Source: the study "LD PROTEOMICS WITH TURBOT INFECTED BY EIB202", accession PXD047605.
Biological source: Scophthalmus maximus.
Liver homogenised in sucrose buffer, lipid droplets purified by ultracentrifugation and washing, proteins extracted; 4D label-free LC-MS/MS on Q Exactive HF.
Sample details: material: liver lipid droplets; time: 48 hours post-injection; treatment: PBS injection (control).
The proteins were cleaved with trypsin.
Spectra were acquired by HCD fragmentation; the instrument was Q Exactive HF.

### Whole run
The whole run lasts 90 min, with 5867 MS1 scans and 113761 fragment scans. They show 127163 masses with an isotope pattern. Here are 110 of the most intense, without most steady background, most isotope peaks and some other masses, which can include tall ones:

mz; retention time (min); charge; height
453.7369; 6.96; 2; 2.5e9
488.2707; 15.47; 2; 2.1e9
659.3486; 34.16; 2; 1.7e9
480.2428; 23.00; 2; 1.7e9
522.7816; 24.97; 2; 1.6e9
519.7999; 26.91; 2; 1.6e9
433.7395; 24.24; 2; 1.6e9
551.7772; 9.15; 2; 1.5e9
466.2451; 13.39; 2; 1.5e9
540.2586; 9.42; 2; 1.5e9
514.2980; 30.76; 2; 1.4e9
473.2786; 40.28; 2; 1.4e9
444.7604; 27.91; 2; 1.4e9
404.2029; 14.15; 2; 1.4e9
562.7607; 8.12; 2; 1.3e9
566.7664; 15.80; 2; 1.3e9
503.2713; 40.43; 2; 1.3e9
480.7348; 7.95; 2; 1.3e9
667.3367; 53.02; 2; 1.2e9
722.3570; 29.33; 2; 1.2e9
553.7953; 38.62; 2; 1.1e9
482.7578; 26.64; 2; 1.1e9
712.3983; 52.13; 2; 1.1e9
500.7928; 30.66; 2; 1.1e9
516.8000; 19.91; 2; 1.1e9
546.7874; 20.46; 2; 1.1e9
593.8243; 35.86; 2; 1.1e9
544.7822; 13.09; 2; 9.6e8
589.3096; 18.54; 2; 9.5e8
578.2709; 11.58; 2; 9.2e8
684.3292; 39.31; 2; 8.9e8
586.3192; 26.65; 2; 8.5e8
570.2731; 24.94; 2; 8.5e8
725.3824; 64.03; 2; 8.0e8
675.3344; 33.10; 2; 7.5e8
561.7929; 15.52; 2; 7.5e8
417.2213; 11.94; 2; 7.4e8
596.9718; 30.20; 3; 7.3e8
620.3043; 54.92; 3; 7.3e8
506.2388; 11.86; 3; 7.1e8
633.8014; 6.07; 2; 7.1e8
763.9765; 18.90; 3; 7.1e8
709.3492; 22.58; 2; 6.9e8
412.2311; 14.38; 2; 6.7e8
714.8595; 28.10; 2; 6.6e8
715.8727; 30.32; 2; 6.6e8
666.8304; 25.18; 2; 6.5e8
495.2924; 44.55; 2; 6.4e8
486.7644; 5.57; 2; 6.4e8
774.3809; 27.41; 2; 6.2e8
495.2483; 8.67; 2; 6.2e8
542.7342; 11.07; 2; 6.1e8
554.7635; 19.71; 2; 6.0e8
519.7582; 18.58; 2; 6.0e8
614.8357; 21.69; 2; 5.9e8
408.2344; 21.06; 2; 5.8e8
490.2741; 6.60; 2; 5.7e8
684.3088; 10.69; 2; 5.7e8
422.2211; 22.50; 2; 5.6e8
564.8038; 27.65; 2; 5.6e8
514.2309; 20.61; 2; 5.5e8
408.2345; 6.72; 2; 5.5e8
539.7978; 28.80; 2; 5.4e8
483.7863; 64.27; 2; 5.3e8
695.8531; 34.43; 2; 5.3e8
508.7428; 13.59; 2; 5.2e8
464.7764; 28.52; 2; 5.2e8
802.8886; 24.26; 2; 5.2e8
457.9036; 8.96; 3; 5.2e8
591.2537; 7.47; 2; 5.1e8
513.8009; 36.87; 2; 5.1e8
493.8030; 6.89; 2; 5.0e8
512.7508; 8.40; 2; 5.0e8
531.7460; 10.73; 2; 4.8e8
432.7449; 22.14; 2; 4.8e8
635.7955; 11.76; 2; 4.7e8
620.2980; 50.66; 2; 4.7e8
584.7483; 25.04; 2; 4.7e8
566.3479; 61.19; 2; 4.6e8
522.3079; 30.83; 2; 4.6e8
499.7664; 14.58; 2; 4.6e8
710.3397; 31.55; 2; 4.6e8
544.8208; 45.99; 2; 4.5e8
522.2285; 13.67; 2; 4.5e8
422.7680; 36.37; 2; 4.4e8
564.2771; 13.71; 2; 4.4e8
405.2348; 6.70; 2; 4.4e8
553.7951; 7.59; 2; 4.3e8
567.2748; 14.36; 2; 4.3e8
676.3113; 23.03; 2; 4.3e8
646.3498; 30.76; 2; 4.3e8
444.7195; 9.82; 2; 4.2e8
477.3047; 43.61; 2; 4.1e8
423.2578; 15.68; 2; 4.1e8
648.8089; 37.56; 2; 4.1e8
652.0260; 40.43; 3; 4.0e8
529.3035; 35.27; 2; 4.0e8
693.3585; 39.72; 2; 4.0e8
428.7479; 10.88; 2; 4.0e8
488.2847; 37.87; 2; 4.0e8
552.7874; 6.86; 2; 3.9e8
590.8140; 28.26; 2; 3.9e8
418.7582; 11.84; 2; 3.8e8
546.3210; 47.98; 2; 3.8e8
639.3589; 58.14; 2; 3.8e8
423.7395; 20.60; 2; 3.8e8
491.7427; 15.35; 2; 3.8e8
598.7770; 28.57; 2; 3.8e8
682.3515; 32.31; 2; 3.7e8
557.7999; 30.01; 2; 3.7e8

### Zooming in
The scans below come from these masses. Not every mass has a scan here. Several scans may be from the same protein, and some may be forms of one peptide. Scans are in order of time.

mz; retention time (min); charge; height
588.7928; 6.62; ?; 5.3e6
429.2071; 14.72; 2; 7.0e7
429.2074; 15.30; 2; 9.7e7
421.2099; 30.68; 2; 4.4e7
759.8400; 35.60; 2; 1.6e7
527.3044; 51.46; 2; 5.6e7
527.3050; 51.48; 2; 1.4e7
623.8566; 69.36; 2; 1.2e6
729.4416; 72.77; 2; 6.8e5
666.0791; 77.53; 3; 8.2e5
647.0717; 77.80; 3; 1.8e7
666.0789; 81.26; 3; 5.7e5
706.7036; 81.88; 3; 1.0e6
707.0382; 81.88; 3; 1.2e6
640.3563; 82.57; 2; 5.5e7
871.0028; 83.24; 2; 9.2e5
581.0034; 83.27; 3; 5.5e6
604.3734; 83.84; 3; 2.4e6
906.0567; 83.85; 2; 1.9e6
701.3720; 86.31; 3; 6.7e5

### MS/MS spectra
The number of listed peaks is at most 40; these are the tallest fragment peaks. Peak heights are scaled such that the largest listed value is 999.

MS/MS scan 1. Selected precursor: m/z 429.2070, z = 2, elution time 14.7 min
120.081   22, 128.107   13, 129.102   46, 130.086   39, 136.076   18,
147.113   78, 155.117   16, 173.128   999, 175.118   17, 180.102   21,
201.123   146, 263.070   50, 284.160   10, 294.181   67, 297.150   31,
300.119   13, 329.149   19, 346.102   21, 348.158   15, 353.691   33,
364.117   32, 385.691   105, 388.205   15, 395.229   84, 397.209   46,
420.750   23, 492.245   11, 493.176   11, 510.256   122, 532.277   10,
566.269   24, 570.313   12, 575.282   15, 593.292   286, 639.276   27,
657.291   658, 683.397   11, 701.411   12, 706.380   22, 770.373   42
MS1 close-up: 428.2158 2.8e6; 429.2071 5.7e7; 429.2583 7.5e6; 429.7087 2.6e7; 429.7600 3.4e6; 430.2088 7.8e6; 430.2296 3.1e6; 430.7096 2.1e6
Interpretation: SLM(ox)DTFK
Match confidence: very high
Other possibilities: nothing close
Assignments: [(173.128, "a2"), (657.291, "y5"), (593.292, "y5-CH4SO"), (201.123, "b2"), (510.256, "y4"), (385.691, "y6²⁺"), (395.229, "y3"), (147.113, "y1"), (294.181, "y2"), (263.070, "int. M(ox)D"), (129.102, "y1-H2O"), (397.209, "parent-CH4SO²⁺"), (770.373, "y6"), (130.086, "y1-NH3"), (353.691, "y6-CH4SO²⁺"), (364.117, "int. M(ox)DT"), (297.150, "y5-CH4SO²⁺"), (639.276, "y5-H2O"), (706.380, "y6-CH4SO"), (120.081, "F immonium"), (329.149, "y5²⁺"), (348.158, "b3"), (492.245, "y4-H2O"), (284.160, "b3-CH4SO")]

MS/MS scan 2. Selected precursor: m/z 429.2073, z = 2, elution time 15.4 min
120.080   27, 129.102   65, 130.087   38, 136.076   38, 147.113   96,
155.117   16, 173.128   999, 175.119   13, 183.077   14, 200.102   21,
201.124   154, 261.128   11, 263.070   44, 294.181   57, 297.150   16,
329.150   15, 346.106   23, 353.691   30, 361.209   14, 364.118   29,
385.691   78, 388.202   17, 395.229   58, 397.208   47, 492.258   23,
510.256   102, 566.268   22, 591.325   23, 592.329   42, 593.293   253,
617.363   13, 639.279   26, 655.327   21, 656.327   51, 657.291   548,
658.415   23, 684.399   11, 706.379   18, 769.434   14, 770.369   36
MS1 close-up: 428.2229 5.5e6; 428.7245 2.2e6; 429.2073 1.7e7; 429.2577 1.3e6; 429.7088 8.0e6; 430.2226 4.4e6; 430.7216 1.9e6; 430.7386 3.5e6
Same precursor as scan 1. Recurring here: that scan's y1, y2, y3, y4, y5, y5²⁺, y6 and y6²⁺.
Interpretation: SLM(ox)DTFK
Match confidence: very high
Other possibilities: nothing close
Assignments: [(173.128, "a2"), (657.291, "y5"), (593.293, "y5-CH4SO"), (201.124, "b2"), (510.256, "y4"), (147.113, "y1"), (385.691, "y6²⁺"), (129.102, "y1-H2O"), (395.229, "y3"), (294.181, "y2"), (397.208, "parent-CH4SO²⁺"), (263.070, "int. M(ox)D"), (130.087, "y1-NH3"), (770.369, "y6"), (353.691, "y6-CH4SO²⁺"), (364.118, "int. M(ox)DT"), (120.080, "F immonium"), (639.279, "y5-H2O"), (346.106, "int. M(ox)DT-H2O"), (706.379, "y6-CH4SO"), (297.150, "y5-CH4SO²⁺"), (329.150, "y5²⁺"), (261.128, "int. LM(ox)")]

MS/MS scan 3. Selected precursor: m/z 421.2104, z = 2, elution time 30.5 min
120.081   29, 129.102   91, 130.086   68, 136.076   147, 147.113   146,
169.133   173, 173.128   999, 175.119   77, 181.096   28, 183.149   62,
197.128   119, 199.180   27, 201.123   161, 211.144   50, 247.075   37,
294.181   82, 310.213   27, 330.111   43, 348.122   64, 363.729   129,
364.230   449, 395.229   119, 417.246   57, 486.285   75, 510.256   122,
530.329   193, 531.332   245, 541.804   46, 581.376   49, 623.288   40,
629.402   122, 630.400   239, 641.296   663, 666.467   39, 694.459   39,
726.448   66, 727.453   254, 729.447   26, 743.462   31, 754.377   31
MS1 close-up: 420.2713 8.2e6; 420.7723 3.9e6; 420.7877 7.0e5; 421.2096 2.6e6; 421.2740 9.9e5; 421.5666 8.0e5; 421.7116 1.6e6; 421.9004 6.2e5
Compared with scan 1, this peptide measures about 15.99 Da lighter. The peaks in common include that scan's b2, y1, y2, y3 and y4. Moved by the same mass: that scan's y5 to 641.296, y6 to 754.377.
Interpretation: SLMDTFK
Match confidence: very high
Other possibilities: nothing close
Assignments: [(173.128, "a2"), (641.296, "y5"), (201.123, "b2"), (147.113, "y1"), (510.256, "y4"), (395.229, "y3"), (129.102, "y1-H2O"), (294.181, "y2"), (130.086, "y1-NH3"), (348.122, "int. MDT"), (330.111, "int. MDT-H2O"), (623.288, "y5-H2O"), (247.075, "int. MD"), (754.377, "y6"), (120.081, "F immonium")]

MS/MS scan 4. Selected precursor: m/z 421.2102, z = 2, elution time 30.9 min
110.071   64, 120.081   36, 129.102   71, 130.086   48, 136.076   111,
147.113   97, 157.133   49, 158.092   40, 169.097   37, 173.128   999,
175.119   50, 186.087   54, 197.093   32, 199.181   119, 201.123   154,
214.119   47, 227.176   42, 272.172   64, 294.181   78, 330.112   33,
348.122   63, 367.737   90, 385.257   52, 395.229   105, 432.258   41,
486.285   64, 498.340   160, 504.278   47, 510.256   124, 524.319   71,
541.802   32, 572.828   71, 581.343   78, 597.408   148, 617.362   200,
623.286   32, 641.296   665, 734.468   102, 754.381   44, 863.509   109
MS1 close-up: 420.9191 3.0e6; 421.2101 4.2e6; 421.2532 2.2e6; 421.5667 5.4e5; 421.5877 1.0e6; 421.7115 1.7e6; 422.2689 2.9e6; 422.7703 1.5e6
The same precursor as scan 3 and at about the same time. Recurring here: scan 3's b2, y1, y2, y3, y4, y5 and y6.
Interpretation: SLMDTFK
Match confidence: very high
Other possibilities: nothing close
Assignments: [(173.128, "a2"), (641.296, "y5"), (201.123, "b2"), (510.256, "y4"), (395.229, "y3"), (147.113, "y1"), (294.181, "y2"), (129.102, "y1-H2O"), (348.122, "int. MDT"), (130.086, "y1-NH3"), (754.381, "y6"), (120.081, "F immonium"), (330.112, "int. MDT-H2O"), (623.286, "y5-H2O")]

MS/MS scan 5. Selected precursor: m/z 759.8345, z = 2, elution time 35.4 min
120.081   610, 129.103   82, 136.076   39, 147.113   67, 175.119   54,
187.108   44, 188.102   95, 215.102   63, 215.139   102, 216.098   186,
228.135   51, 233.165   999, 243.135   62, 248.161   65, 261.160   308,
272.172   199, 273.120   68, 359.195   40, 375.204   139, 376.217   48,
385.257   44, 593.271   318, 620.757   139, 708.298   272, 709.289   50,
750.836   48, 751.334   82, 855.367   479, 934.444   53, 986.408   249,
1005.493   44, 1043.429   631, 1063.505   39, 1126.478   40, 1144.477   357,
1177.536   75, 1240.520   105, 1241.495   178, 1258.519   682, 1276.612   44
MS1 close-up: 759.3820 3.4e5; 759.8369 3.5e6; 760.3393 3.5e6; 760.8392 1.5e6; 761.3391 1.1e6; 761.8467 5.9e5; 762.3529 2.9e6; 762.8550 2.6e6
Interpretation: FINTGMFDGC(cam)QTK
Match confidence: high
Other possibilities: nothing close
Assignments: [(233.165, "a2"), (1258.519, "y11"), (1043.429, "y9"), (120.081, "F immonium"), (855.367, "y7"), (1144.477, "y10"), (593.271, "y5"), (261.160, "b2"), (708.298, "y6"), (986.408, "y8"), (216.098, "int. NT"), (1241.495, "y11-NH3"), (620.757, "y11-H2O²⁺"), (375.204, "b3"), (1240.520, "y11-H2O"), (188.102, "int. NT-CO"), (751.334, "parent-H2O²⁺ 13C"), (129.103, "y1-H2O"), (273.120, "int. NTG"), (147.113, "y1"), (248.161, "y2"), (228.135, "int. IN"), (376.217, "y3"), (750.836, "parent-H2O²⁺"), (359.195, "y3-NH3")]

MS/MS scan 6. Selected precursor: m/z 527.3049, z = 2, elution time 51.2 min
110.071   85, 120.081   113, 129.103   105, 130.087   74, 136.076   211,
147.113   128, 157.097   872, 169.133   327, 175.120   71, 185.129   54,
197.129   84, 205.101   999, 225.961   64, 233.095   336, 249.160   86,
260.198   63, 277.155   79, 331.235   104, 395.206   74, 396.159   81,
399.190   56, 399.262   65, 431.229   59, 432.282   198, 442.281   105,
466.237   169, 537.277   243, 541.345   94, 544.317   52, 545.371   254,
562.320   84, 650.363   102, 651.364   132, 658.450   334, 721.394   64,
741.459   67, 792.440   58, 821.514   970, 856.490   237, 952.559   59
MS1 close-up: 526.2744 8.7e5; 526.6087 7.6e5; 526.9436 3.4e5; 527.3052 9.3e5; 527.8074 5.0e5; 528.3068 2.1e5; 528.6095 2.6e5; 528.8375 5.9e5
Interpretation: TMYLITALK
Match confidence: very high
Other possibilities: nothing close
Assignments: [(205.101, "a2"), (821.514, "y7"), (233.095, "b2"), (658.450, "y6"), (545.371, "y5"), (136.076, "Y immonium"), (432.282, "y4"), (147.113, "y1"), (129.103, "y1-H2O"), (331.235, "y3"), (249.160, "int. YL-CO"), (396.159, "b3"), (277.155, "int. YL"), (130.087, "y1-NH3"), (399.262, "int. LITA"), (260.198, "y2"), (952.559, "y8"), (185.129, "int. AL")]

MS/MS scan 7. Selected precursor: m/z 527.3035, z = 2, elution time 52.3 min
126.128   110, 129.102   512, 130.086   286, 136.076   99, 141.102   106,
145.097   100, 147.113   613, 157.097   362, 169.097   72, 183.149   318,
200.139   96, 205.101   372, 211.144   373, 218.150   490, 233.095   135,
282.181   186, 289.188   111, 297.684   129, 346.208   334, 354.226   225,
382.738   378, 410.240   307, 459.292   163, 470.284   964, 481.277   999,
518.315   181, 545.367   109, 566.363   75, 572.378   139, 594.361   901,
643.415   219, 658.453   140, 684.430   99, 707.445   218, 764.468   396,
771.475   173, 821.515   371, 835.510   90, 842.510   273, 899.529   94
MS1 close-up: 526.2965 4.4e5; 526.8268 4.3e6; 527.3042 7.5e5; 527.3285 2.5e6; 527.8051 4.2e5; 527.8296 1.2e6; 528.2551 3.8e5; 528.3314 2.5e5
The same precursor as scan 6. The peaks in common include scan 6's b2, y1, y5, y6 and y7.
Interpretation: TMYLITALK
Match confidence: high
Other possibilities: nothing close
Assignments: [(147.113, "y1"), (129.102, "y1-H2O"), (205.101, "a2"), (821.515, "y7"), (130.086, "y1-NH3"), (658.453, "y6"), (233.095, "b2"), (545.367, "y5"), (136.076, "Y immonium")]

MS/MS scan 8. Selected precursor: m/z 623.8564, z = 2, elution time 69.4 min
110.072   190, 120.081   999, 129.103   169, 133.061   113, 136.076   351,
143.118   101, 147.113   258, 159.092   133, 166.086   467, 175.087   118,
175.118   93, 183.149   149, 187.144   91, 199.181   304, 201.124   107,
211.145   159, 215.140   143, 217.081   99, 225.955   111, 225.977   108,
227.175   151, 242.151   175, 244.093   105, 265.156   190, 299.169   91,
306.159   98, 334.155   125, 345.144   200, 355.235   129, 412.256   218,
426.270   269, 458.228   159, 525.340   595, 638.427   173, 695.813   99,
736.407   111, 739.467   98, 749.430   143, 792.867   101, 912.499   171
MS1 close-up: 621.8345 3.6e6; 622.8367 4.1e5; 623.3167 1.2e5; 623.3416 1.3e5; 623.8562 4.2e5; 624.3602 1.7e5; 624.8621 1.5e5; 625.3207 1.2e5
Interpretation: IIQAVLTDQVF
Match confidence: very high
Other possibilities: nothing close
Assignments: [(120.081, "F immonium"), (525.340, "b5"), (166.086, "y1"), (199.181, "a2"), (426.270, "b4"), (412.256, "int. IQAV"), (345.144, "int. TDQ"), (265.156, "y2"), (242.151, "int. IQ"), (638.427, "b6"), (458.228, "int. LTDQ"), (227.175, "b2"), (215.140, "int. LT"), (355.235, "b3"), (244.093, "int. DQ"), (217.081, "int. TD"), (739.467, "b7"), (187.144, "int. LT-CO"), (299.169, "int. QAV")]

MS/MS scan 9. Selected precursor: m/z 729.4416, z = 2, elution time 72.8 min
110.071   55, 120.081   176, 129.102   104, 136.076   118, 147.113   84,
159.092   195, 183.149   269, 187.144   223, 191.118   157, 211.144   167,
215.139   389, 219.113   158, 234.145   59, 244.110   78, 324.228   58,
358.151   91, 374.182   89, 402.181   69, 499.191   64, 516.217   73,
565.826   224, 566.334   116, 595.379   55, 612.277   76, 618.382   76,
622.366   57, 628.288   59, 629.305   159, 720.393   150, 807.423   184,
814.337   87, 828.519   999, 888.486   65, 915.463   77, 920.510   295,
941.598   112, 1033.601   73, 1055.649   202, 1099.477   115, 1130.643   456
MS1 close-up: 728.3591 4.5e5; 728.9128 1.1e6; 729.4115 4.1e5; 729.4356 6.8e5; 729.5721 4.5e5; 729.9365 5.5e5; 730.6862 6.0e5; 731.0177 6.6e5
Interpretation: TLLPILSPDYVVK
Match confidence: high
Other possibilities: nothing close
Assignments: [(1130.643, "y10"), (215.139, "b2"), (920.510, "y8"), (565.826, "y10²⁺"), (187.144, "a2"), (807.423, "y7"), (720.393, "y6"), (136.076, "Y immonium"), (129.102, "y1-H2O"), (147.113, "y1"), (1033.601, "y9"), (324.228, "int. LLP"), (622.366, "y11²⁺")]

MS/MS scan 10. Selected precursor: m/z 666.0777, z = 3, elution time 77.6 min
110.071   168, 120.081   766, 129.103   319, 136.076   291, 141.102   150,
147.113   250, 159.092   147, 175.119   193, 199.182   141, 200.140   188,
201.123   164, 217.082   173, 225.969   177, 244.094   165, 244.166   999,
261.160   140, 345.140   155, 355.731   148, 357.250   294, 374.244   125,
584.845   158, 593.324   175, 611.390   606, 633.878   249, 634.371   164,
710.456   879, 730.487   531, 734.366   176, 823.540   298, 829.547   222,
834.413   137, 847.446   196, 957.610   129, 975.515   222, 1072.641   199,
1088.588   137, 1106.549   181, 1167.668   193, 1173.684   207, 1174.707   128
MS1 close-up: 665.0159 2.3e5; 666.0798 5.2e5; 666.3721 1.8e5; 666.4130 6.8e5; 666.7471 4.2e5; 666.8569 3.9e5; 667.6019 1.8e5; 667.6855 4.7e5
Interpretation: (cam)-KIIQAVLTDQVFLLLPK
Match confidence: low
Other possibilities: K(cam)IIQAVLTDQVFLLLPK - very low
Positional isomers that this scan does not fully resolve.
Assignments (first sequence): [(244.166, "y2"), (710.456, "b6"), (120.081, "F immonium"), (611.390, "b5"), (730.487, "y6"), (129.103, "y1-H2O"), (823.540, "b7"), (357.250, "y3"), (147.113, "y1"), (633.878, "b11²⁺"), (829.547, "y7"), (1173.684, "y10"), (1072.641, "y9"), (1167.668, "b10"), (217.082, "int. TD"), (244.094, "int. DQ"), (345.140, "int. TDQ"), (141.102, "b2-H2O²⁺"), (355.731, "b6²⁺"), (261.160, "int. FL"), (957.610, "y8"), (374.244, "int. FLL")]

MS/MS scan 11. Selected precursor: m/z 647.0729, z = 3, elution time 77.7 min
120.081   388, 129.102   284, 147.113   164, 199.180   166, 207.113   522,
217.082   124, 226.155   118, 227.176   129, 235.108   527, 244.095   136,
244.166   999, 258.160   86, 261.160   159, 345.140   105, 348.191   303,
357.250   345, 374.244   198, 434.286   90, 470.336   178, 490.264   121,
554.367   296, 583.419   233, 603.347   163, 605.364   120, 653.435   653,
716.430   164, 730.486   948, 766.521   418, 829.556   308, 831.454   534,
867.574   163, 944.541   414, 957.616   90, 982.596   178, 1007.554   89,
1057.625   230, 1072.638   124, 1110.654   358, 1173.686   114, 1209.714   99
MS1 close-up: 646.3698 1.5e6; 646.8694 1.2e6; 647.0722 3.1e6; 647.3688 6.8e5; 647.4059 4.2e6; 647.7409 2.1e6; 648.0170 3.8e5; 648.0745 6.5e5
Interpretation: KIIQAVLTDQVFLLLPK
Match confidence: very high
Other possibilities: nothing close
Assignments: [(244.166, "y2"), (730.486, "y6"), (653.435, "b6"), (766.521, "b7"), (120.081, "F immonium"), (1110.654, "b10"), (357.250, "y3"), (829.556, "y7"), (554.367, "b5"), (129.102, "y1-H2O"), (583.419, "y5"), (374.244, "int. FLL"), (470.336, "y4"), (982.596, "b9"), (199.180, "int. II-CO"), (147.113, "y1"), (867.574, "b8"), (261.160, "int. FL"), (244.095, "int. DQ"), (227.176, "int. II"), (1072.638, "y9"), (217.082, "int. TD"), (605.364, "b11²⁺"), (226.155, "y2-H2O"), (1173.686, "y10"), (345.140, "int. TDQ"), (1209.714, "b11"), (434.286, "b8²⁺"), (957.616, "y8")]
Likely interfering peptide: SFLLDLLNATGK/2 at m/z 646.37, with b2 235.108, b3 348.191, y5 490.264, y6 603.347, y7 716.430, y8 831.454, y9 944.541, y10 1057.625

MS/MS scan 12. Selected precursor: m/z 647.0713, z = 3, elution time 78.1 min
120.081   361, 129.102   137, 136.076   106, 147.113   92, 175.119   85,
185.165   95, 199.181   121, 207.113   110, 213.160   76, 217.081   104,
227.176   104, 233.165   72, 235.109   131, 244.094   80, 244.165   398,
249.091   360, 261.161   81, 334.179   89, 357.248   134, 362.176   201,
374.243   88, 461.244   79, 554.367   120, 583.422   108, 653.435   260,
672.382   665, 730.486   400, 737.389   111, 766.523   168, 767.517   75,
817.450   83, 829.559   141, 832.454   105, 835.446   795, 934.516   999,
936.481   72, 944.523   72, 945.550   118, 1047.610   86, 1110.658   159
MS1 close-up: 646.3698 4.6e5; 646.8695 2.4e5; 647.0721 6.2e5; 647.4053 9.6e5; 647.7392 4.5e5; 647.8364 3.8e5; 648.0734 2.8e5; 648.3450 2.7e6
Same precursor as scan 11 and at about the same time. The peaks in common include that scan's b7, b10, y1, y2, y3, y5, y6 and y7.
Interpretation: KIIQAVLTDQVFLLLPK
Match confidence: very high
Other possibilities: nothing close
Assignments: [(730.486, "y6"), (244.165, "y2"), (120.081, "F immonium"), (653.435, "b6"), (766.523, "b7"), (1110.658, "b10"), (829.559, "y7"), (129.102, "y1-H2O"), (357.248, "y3"), (554.367, "b5"), (583.422, "y5"), (147.113, "y1"), (374.243, "int. FLL"), (233.165, "b4-H2O²⁺")]

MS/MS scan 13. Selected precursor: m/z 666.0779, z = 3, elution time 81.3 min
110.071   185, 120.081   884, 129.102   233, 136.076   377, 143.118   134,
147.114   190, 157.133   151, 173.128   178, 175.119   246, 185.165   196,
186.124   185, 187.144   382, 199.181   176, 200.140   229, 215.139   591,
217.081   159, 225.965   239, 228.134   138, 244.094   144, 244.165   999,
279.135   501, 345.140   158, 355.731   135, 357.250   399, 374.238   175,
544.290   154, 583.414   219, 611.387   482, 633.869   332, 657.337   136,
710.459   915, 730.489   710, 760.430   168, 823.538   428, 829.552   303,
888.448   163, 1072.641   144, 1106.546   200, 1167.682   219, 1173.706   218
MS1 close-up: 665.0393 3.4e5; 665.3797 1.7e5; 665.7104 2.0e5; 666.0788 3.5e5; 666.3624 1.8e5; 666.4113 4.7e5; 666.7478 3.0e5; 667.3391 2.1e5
Compared with scan 11, the neutral mass is about 57.02 Da heavier. Recurring here: scan 11's y1, y2, y3, y5, y6, y7 and y9. Moved by the same mass, divided by the ion's charge: that scan's b5 to 611.387, b6 to 710.459, b7 to 823.538, b10 to 1167.682, b11²⁺ to 633.869.
Interpretation: (cam)-KIIQAVLTDQVFLLLPK
Match confidence: moderate
Other possibilities: K(cam)IIQAVLTDQVFLLLPK - very low
Positional isomers that this scan does not fully resolve.
Assignments (first sequence): [(244.165, "y2"), (710.459, "b6"), (120.081, "F immonium"), (730.489, "y6"), (215.139, "int. LT"), (611.387, "b5"), (823.538, "b7"), (357.250, "y3"), (187.144, "int. LT-CO"), (633.869, "b11²⁺"), (829.552, "y7"), (129.102, "y1-H2O"), (200.140, "int. QV-CO"), (583.414, "y5"), (1167.682, "b10"), (147.114, "y1"), (186.124, "b1"), (217.081, "int. TD"), (345.140, "int. TDQ"), (1072.641, "y9"), (244.094, "int. DQ"), (228.134, "int. QV"), (355.731, "b6²⁺")]

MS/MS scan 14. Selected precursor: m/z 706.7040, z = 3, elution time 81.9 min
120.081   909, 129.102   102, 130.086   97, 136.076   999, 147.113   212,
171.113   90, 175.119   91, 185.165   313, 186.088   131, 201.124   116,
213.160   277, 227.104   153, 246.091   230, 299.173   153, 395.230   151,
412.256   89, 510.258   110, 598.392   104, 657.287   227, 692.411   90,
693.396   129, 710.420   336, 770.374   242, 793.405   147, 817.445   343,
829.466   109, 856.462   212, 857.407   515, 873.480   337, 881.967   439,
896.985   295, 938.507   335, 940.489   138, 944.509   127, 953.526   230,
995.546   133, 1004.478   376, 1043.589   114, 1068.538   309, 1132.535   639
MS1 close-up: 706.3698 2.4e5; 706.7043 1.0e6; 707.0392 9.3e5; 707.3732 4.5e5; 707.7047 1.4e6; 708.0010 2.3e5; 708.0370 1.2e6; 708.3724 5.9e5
Compared with scan 2, the neutral mass is about 1260.69 Da heavier. Shared peaks include scan 2's y1, y3, y4, y5 and y6.
Interpretation: QGILLGQYLGAFSLM(ox)DTFK
Match confidence: very high
Other possibilities: nothing close
Assignments: [(136.076, "Y immonium"), (120.081, "F immonium"), (1132.535, "y10"), (857.407, "y7"), (1004.478, "y8"), (873.480, "b8"), (710.420, "b7"), (1068.538, "y10-CH4SO"), (770.374, "y6"), (657.287, "y5"), (147.113, "y1"), (856.462, "b8-NH3"), (299.173, "b3"), (395.230, "y3"), (793.405, "y7-CH4SO"), (186.088, "b2"), (693.396, "b7-NH3"), (201.124, "int. SL"), (1043.589, "b10"), (510.258, "y4"), (129.102, "y1-H2O"), (130.086, "y1-NH3"), (171.113, "int. GI"), (692.411, "b7-H2O"), (412.256, "b4")]

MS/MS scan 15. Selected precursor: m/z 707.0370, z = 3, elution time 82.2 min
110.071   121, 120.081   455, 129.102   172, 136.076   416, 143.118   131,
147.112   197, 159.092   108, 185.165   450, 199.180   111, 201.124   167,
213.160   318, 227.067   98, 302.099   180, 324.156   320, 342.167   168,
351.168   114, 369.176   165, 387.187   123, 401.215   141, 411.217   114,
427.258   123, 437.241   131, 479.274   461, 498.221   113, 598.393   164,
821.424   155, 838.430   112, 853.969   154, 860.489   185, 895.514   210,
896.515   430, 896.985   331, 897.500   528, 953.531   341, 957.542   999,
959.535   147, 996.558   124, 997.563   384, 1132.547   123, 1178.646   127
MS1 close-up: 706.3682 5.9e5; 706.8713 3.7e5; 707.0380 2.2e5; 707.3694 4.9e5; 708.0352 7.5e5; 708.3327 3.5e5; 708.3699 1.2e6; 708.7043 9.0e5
Interpretation: QGILLGQYLGAFSLM(ox)DTFK with an M+1 precursor
Match confidence: very low
Other possibilities: nothing close
Assignments: [(120.081, "F immonium"), (136.076, "Y immonium"), (147.112, "y1"), (129.102, "y1-H2O"), (1132.547, "y10")]

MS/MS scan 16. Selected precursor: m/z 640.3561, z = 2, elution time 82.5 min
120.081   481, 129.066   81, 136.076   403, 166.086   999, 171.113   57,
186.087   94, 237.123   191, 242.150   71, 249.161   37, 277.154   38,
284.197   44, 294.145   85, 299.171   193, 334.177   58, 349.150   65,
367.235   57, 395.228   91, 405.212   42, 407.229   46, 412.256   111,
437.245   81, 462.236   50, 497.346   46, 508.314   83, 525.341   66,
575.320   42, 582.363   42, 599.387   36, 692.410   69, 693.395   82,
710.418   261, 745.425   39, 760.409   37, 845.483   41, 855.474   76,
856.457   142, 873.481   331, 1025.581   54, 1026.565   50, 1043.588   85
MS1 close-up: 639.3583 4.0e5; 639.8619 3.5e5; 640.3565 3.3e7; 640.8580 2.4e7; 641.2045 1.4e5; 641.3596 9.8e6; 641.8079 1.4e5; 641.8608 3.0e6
Compared with scan 14, the neutral mass is about 838.39 Da lighter. The peaks in common include that scan's b2, b3, b4, b7, b8 and b10. Moved by the same mass: that scan's y8 to 166.086 (y1 here), y10 to 294.145 (y3 here).
Interpretation: QGILLGQYLGAF
Match confidence: very high
Other possibilities: nothing close
Assignments: [(166.086, "y1"), (120.081, "F immonium"), (136.076, "Y immonium"), (873.481, "b8"), (710.418, "b7"), (299.171, "b3"), (237.123, "y2"), (856.457, "b8-NH3"), (412.256, "b4"), (186.087, "b2"), (395.228, "b4-NH3"), (294.145, "y3"), (1043.588, "b10"), (508.314, "b5-NH3"), (693.395, "b7-NH3"), (129.066, "int. GA"), (855.474, "b8-H2O"), (242.150, "int. LGA"), (692.410, "b7-H2O"), (525.341, "b5"), (349.150, "int. GQY"), (334.177, "int. YLG"), (171.113, "int. GI"), (1025.581, "b10-H2O"), (1026.565, "b10-NH3"), (462.236, "int. LGQY"), (407.229, "y4"), (497.346, "a5"), (284.197, "int. GIL"), (405.212, "int. QYL"), (582.363, "b6"), (845.483, "a8"), (277.154, "int. YL"), (249.161, "int. YL-CO")]

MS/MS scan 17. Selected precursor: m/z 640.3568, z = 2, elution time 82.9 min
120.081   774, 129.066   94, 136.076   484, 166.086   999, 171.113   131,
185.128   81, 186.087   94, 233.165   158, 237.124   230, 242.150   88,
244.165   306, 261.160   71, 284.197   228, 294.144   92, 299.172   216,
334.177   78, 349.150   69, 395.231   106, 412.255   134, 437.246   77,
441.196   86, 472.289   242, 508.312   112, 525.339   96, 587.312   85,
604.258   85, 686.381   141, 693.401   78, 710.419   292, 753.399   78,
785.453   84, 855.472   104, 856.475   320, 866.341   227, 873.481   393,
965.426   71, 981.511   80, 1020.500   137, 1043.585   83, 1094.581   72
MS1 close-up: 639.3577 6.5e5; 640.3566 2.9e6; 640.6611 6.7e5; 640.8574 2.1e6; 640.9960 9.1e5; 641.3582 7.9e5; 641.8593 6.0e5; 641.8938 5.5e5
Same precursor as scan 16 and at about the same time. Recurring here: that scan's b4, b5, b7, b8, b10, y1, y2 and y3.
Interpretation: QGILLGQYLGAF
Match confidence: very high
Other possibilities: nothing close
Assignments: [(166.086, "y1"), (120.081, "F immonium"), (136.076, "Y immonium"), (873.481, "b8"), (710.419, "b7"), (237.124, "y2"), (284.197, "int. GIL"), (299.172, "b3"), (412.255, "b4"), (171.113, "int. GI"), (508.312, "b5-NH3"), (395.231, "b4-NH3"), (855.472, "b8-H2O"), (525.339, "b5"), (186.087, "b2"), (129.066, "int. GA"), (294.144, "y3"), (242.150, "int. LGA"), (1043.585, "b10"), (334.177, "int. YLG"), (349.150, "int. GQY")]

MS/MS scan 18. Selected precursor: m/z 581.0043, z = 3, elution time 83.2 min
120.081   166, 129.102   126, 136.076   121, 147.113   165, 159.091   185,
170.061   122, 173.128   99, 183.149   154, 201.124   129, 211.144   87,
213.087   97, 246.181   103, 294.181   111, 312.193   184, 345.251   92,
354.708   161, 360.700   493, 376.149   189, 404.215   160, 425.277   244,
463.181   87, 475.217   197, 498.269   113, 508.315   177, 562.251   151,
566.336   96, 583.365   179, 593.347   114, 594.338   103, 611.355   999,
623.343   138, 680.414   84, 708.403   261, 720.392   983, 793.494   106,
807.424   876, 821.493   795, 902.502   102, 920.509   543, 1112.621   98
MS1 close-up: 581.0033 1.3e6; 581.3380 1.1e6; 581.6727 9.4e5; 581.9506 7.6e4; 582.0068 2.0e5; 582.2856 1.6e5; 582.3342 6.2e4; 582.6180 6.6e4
Against scan 9, this peptide measures about 283.12 Da heavier. Recurring here: that scan's y1, y6, y7 and y8. Shifted by that mass: that scan's b2 to 498.269 (b4 here).
Interpretation: WPTLLPILSPDYVVK
Match confidence: very high
Other possibilities: nothing close
Assignments: [(611.355, "b5"), (720.392, "y6"), (807.424, "y7"), (821.493, "b7"), (920.509, "y8"), (360.700, "y6²⁺"), (708.403, "b6"), (425.277, "int. PTLL"), (475.217, "int. PDYV"), (376.149, "int. PDY"), (159.091, "W immonium"), (312.193, "int. PTL"), (508.315, "y4"), (147.113, "y1"), (404.215, "y7²⁺"), (183.149, "int. LP-CO"), (623.343, "y5"), (201.124, "int. LS"), (129.102, "y1-H2O"), (136.076, "Y immonium"), (593.347, "b5-H2O"), (498.269, "b4"), (294.181, "int. PTL-H2O"), (793.494, "a7"), (246.181, "y2"), (902.502, "y8-H2O"), (173.128, "y3²⁺"), (213.087, "int. PD"), (345.251, "y3"), (463.181, "int. SPDY"), (211.144, "int. LP"), (680.414, "a6")]

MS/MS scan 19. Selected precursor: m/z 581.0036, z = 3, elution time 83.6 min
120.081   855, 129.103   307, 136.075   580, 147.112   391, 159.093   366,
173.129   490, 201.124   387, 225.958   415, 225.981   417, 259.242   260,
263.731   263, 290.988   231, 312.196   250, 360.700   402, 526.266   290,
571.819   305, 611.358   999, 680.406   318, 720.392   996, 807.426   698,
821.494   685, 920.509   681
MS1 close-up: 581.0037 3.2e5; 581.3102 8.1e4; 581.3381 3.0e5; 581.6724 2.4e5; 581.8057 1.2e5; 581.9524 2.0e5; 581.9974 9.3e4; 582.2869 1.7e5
The same precursor as scan 18 and at about the same time. Shared peaks include scan 18's b5, b7, y1, y3²⁺, y6, y6²⁺, y7 and y8.
Interpretation: WPTLLPILSPDYVVK
Match confidence: high
Other possibilities: nothing close
Assignments: [(611.358, "b5"), (720.392, "y6"), (807.426, "y7"), (821.494, "b7"), (920.509, "y8"), (136.075, "Y immonium"), (173.129, "y3²⁺"), (360.700, "y6²⁺"), (147.112, "y1"), (201.124, "int. LS"), (159.093, "W immonium"), (129.103, "y1-H2O")]

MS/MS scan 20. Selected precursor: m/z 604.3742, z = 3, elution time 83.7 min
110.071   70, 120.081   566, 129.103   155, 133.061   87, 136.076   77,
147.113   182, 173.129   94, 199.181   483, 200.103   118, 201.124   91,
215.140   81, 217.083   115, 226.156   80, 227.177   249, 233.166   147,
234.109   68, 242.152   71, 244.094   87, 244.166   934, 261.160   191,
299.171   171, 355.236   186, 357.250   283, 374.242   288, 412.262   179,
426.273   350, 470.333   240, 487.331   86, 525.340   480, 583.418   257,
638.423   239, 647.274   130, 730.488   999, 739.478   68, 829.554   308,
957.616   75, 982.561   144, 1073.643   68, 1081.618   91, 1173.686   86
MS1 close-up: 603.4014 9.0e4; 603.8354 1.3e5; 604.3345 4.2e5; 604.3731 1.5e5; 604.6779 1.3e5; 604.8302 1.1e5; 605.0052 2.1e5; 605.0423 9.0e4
Relative to scan 12, this peptide measures about 128.09 Da lighter. Shared peaks include that scan's y1, y2, y3, y5, y6 and y7. Shifted by that mass: scan 12's b5 to 426.273 (b4 here), b6 to 525.340 (b5 here), b7 to 638.423 (b6 here), b10 to 982.561 (b9 here).
Interpretation: IIQAVLTDQVFLLLPK
Match confidence: very high
Other possibilities: nothing close
Assignments: [(730.488, "y6"), (244.166, "y2"), (120.081, "F immonium"), (199.181, "a2"), (525.340, "b5"), (426.273, "b4"), (829.554, "y7"), (374.242, "int. FLL"), (357.250, "y3"), (583.418, "y5"), (227.177, "b2"), (470.333, "y4"), (638.423, "b6"), (261.160, "int. FL"), (355.236, "b3"), (147.113, "y1"), (299.171, "int. QAV"), (129.103, "y1-H2O"), (233.166, "int. FL-CO"), (982.561, "b9"), (200.103, "int. QA"), (217.083, "int. TD"), (1081.618, "b10"), (244.094, "int. DQ"), (1173.686, "y10"), (487.331, "int. FLLL"), (215.140, "int. LT"), (226.156, "y2-H2O"), (957.616, "y8"), (242.152, "int. IQ"), (739.478, "b7")]

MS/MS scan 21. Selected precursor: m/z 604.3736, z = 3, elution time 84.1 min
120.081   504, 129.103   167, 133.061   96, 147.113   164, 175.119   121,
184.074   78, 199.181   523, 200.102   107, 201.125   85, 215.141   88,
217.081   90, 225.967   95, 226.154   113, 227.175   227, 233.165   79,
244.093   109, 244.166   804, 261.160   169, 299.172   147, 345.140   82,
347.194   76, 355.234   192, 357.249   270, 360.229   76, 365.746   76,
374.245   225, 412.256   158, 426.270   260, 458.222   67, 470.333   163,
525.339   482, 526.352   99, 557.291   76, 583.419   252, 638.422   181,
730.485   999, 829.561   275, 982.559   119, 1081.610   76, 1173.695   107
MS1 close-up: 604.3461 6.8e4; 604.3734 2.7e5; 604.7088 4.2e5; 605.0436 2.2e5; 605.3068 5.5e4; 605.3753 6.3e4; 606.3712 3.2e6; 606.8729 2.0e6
Same precursor as scan 20 and at about the same time. Shared peaks include scan 20's y1, y2, y3, y4, y5, y6, y7 and y10.
Interpretation: IIQAVLTDQVFLLLPK
Match confidence: very high
Other possibilities: nothing close
Assignments: [(730.485, "y6"), (244.166, "y2"), (199.181, "a2"), (120.081, "F immonium"), (525.339, "b5"), (829.561, "y7"), (357.249, "y3"), (426.270, "b4"), (583.419, "y5"), (227.175, "b2"), (374.245, "int. FLL"), (355.234, "b3"), (638.422, "b6"), (261.160, "int. FL"), (129.103, "y1-H2O"), (147.113, "y1"), (470.333, "y4"), (412.256, "int. IQAV"), (299.172, "int. QAV"), (982.559, "b9"), (226.154, "y2-H2O"), (244.093, "int. DQ"), (1173.695, "y10"), (200.102, "int. QA"), (217.081, "int. TD"), (215.141, "int. LT"), (345.140, "int. TDQ"), (233.165, "int. FL-CO"), (360.229, "int. VFL"), (365.746, "y6²⁺"), (458.222, "int. LTDQ")]

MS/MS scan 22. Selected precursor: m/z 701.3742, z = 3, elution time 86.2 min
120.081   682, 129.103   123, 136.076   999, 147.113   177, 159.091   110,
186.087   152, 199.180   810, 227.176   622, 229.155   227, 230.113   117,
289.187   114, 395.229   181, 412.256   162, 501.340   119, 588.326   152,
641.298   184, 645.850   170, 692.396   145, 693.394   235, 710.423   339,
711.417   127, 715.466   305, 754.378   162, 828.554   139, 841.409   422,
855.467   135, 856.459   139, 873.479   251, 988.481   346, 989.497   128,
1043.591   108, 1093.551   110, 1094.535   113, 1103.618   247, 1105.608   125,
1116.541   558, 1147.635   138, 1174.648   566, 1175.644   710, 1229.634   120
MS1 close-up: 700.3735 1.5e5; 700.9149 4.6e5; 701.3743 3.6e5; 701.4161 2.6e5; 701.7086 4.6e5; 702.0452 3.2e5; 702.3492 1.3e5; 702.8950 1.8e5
Relative to scan 14, the neutral mass is about 15.99 Da lighter. Shared peaks include that scan's b2, b4, b7, b8, b10, y1 and y3. Moved by the same mass: scan 14's y5 to 641.298, y6 to 754.378, y7 to 841.409, y8 to 988.481, y10 to 1116.541.
Interpretation: QGILLGQYLGAFSLMDTFK
Match confidence: very high
Other possibilities: nothing close
Assignments: [(136.076, "Y immonium"), (120.081, "F immonium"), (1116.541, "y10"), (841.409, "y7"), (988.481, "y8"), (710.423, "b7"), (873.479, "b8"), (693.394, "b7-NH3"), (641.298, "y5"), (395.229, "y3"), (147.113, "y1"), (412.256, "b4"), (754.378, "y6"), (186.087, "b2"), (856.459, "b8-NH3"), (855.467, "b8-H2O"), (129.103, "y1-H2O"), (1229.634, "y11"), (1043.591, "b10")]
Likely interfering peptide: LLADC(cam)LTIVIAAK/2 at m/z 700.92, with b2 227.176, y3 289.187, y5 501.340, y8 828.554, y10 1103.618, y11 1174.648

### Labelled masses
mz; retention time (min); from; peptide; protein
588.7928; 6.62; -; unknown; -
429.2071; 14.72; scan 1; SLM(ox)DTFK; sdr16c5a
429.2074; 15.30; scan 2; SLM(ox)DTFK; sdr16c5a
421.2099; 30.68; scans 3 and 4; SLMDTFK; sdr16c5a
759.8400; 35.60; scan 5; FINTGMFDGC(cam)QTK; sdr16c5a
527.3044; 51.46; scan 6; TMYLITALK; sdr16c5a
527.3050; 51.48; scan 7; TMYLITALK; sdr16c5a
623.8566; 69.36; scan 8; IIQAVLTDQVF; sdr16c5a
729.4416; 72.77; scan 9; TLLPILSPDYVVK; sdr16c5a
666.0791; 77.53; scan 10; (cam)-KIIQAVLTDQVFLLLPK (only a guess); sdr16c5a, if the peptide is right
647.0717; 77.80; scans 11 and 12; KIIQAVLTDQVFLLLPK; sdr16c5a
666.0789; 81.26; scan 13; (cam)-KIIQAVLTDQVFLLLPK (site uncertain); sdr16c5a
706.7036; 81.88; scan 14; QGILLGQYLGAFSLM(ox)DTFK; sdr16c5a
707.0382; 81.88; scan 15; QGILLGQYLGAFSLM(ox)DTFK with an M+1 precursor (only a guess); sdr16c5a, if the peptide is right
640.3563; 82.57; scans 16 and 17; QGILLGQYLGAF; sdr16c5a
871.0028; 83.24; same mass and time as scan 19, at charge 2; WPTLLPILSPDYVVK; sdr16c5a
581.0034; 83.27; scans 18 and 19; WPTLLPILSPDYVVK; sdr16c5a
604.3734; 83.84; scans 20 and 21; IIQAVLTDQVFLLLPK; sdr16c5a
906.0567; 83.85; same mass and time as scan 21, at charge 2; IIQAVLTDQVFLLLPK; sdr16c5a
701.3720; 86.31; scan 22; QGILLGQYLGAFSLMDTFK; sdr16c5a

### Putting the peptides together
- Scans 1, 2, 3, 4, 5, 6, 7, 8, 9, 11, 12, 13, 14, 16, 17, 18, 19, 20, 21 and 22: 10 peptides of Putative epidermal retinol dehydrogenase 2 (sdr16c5a, A0A2U9BM19). These scans cover residues 221-274 and 281-299 of its 306 residues. Scans 10 and 15 may belong here too.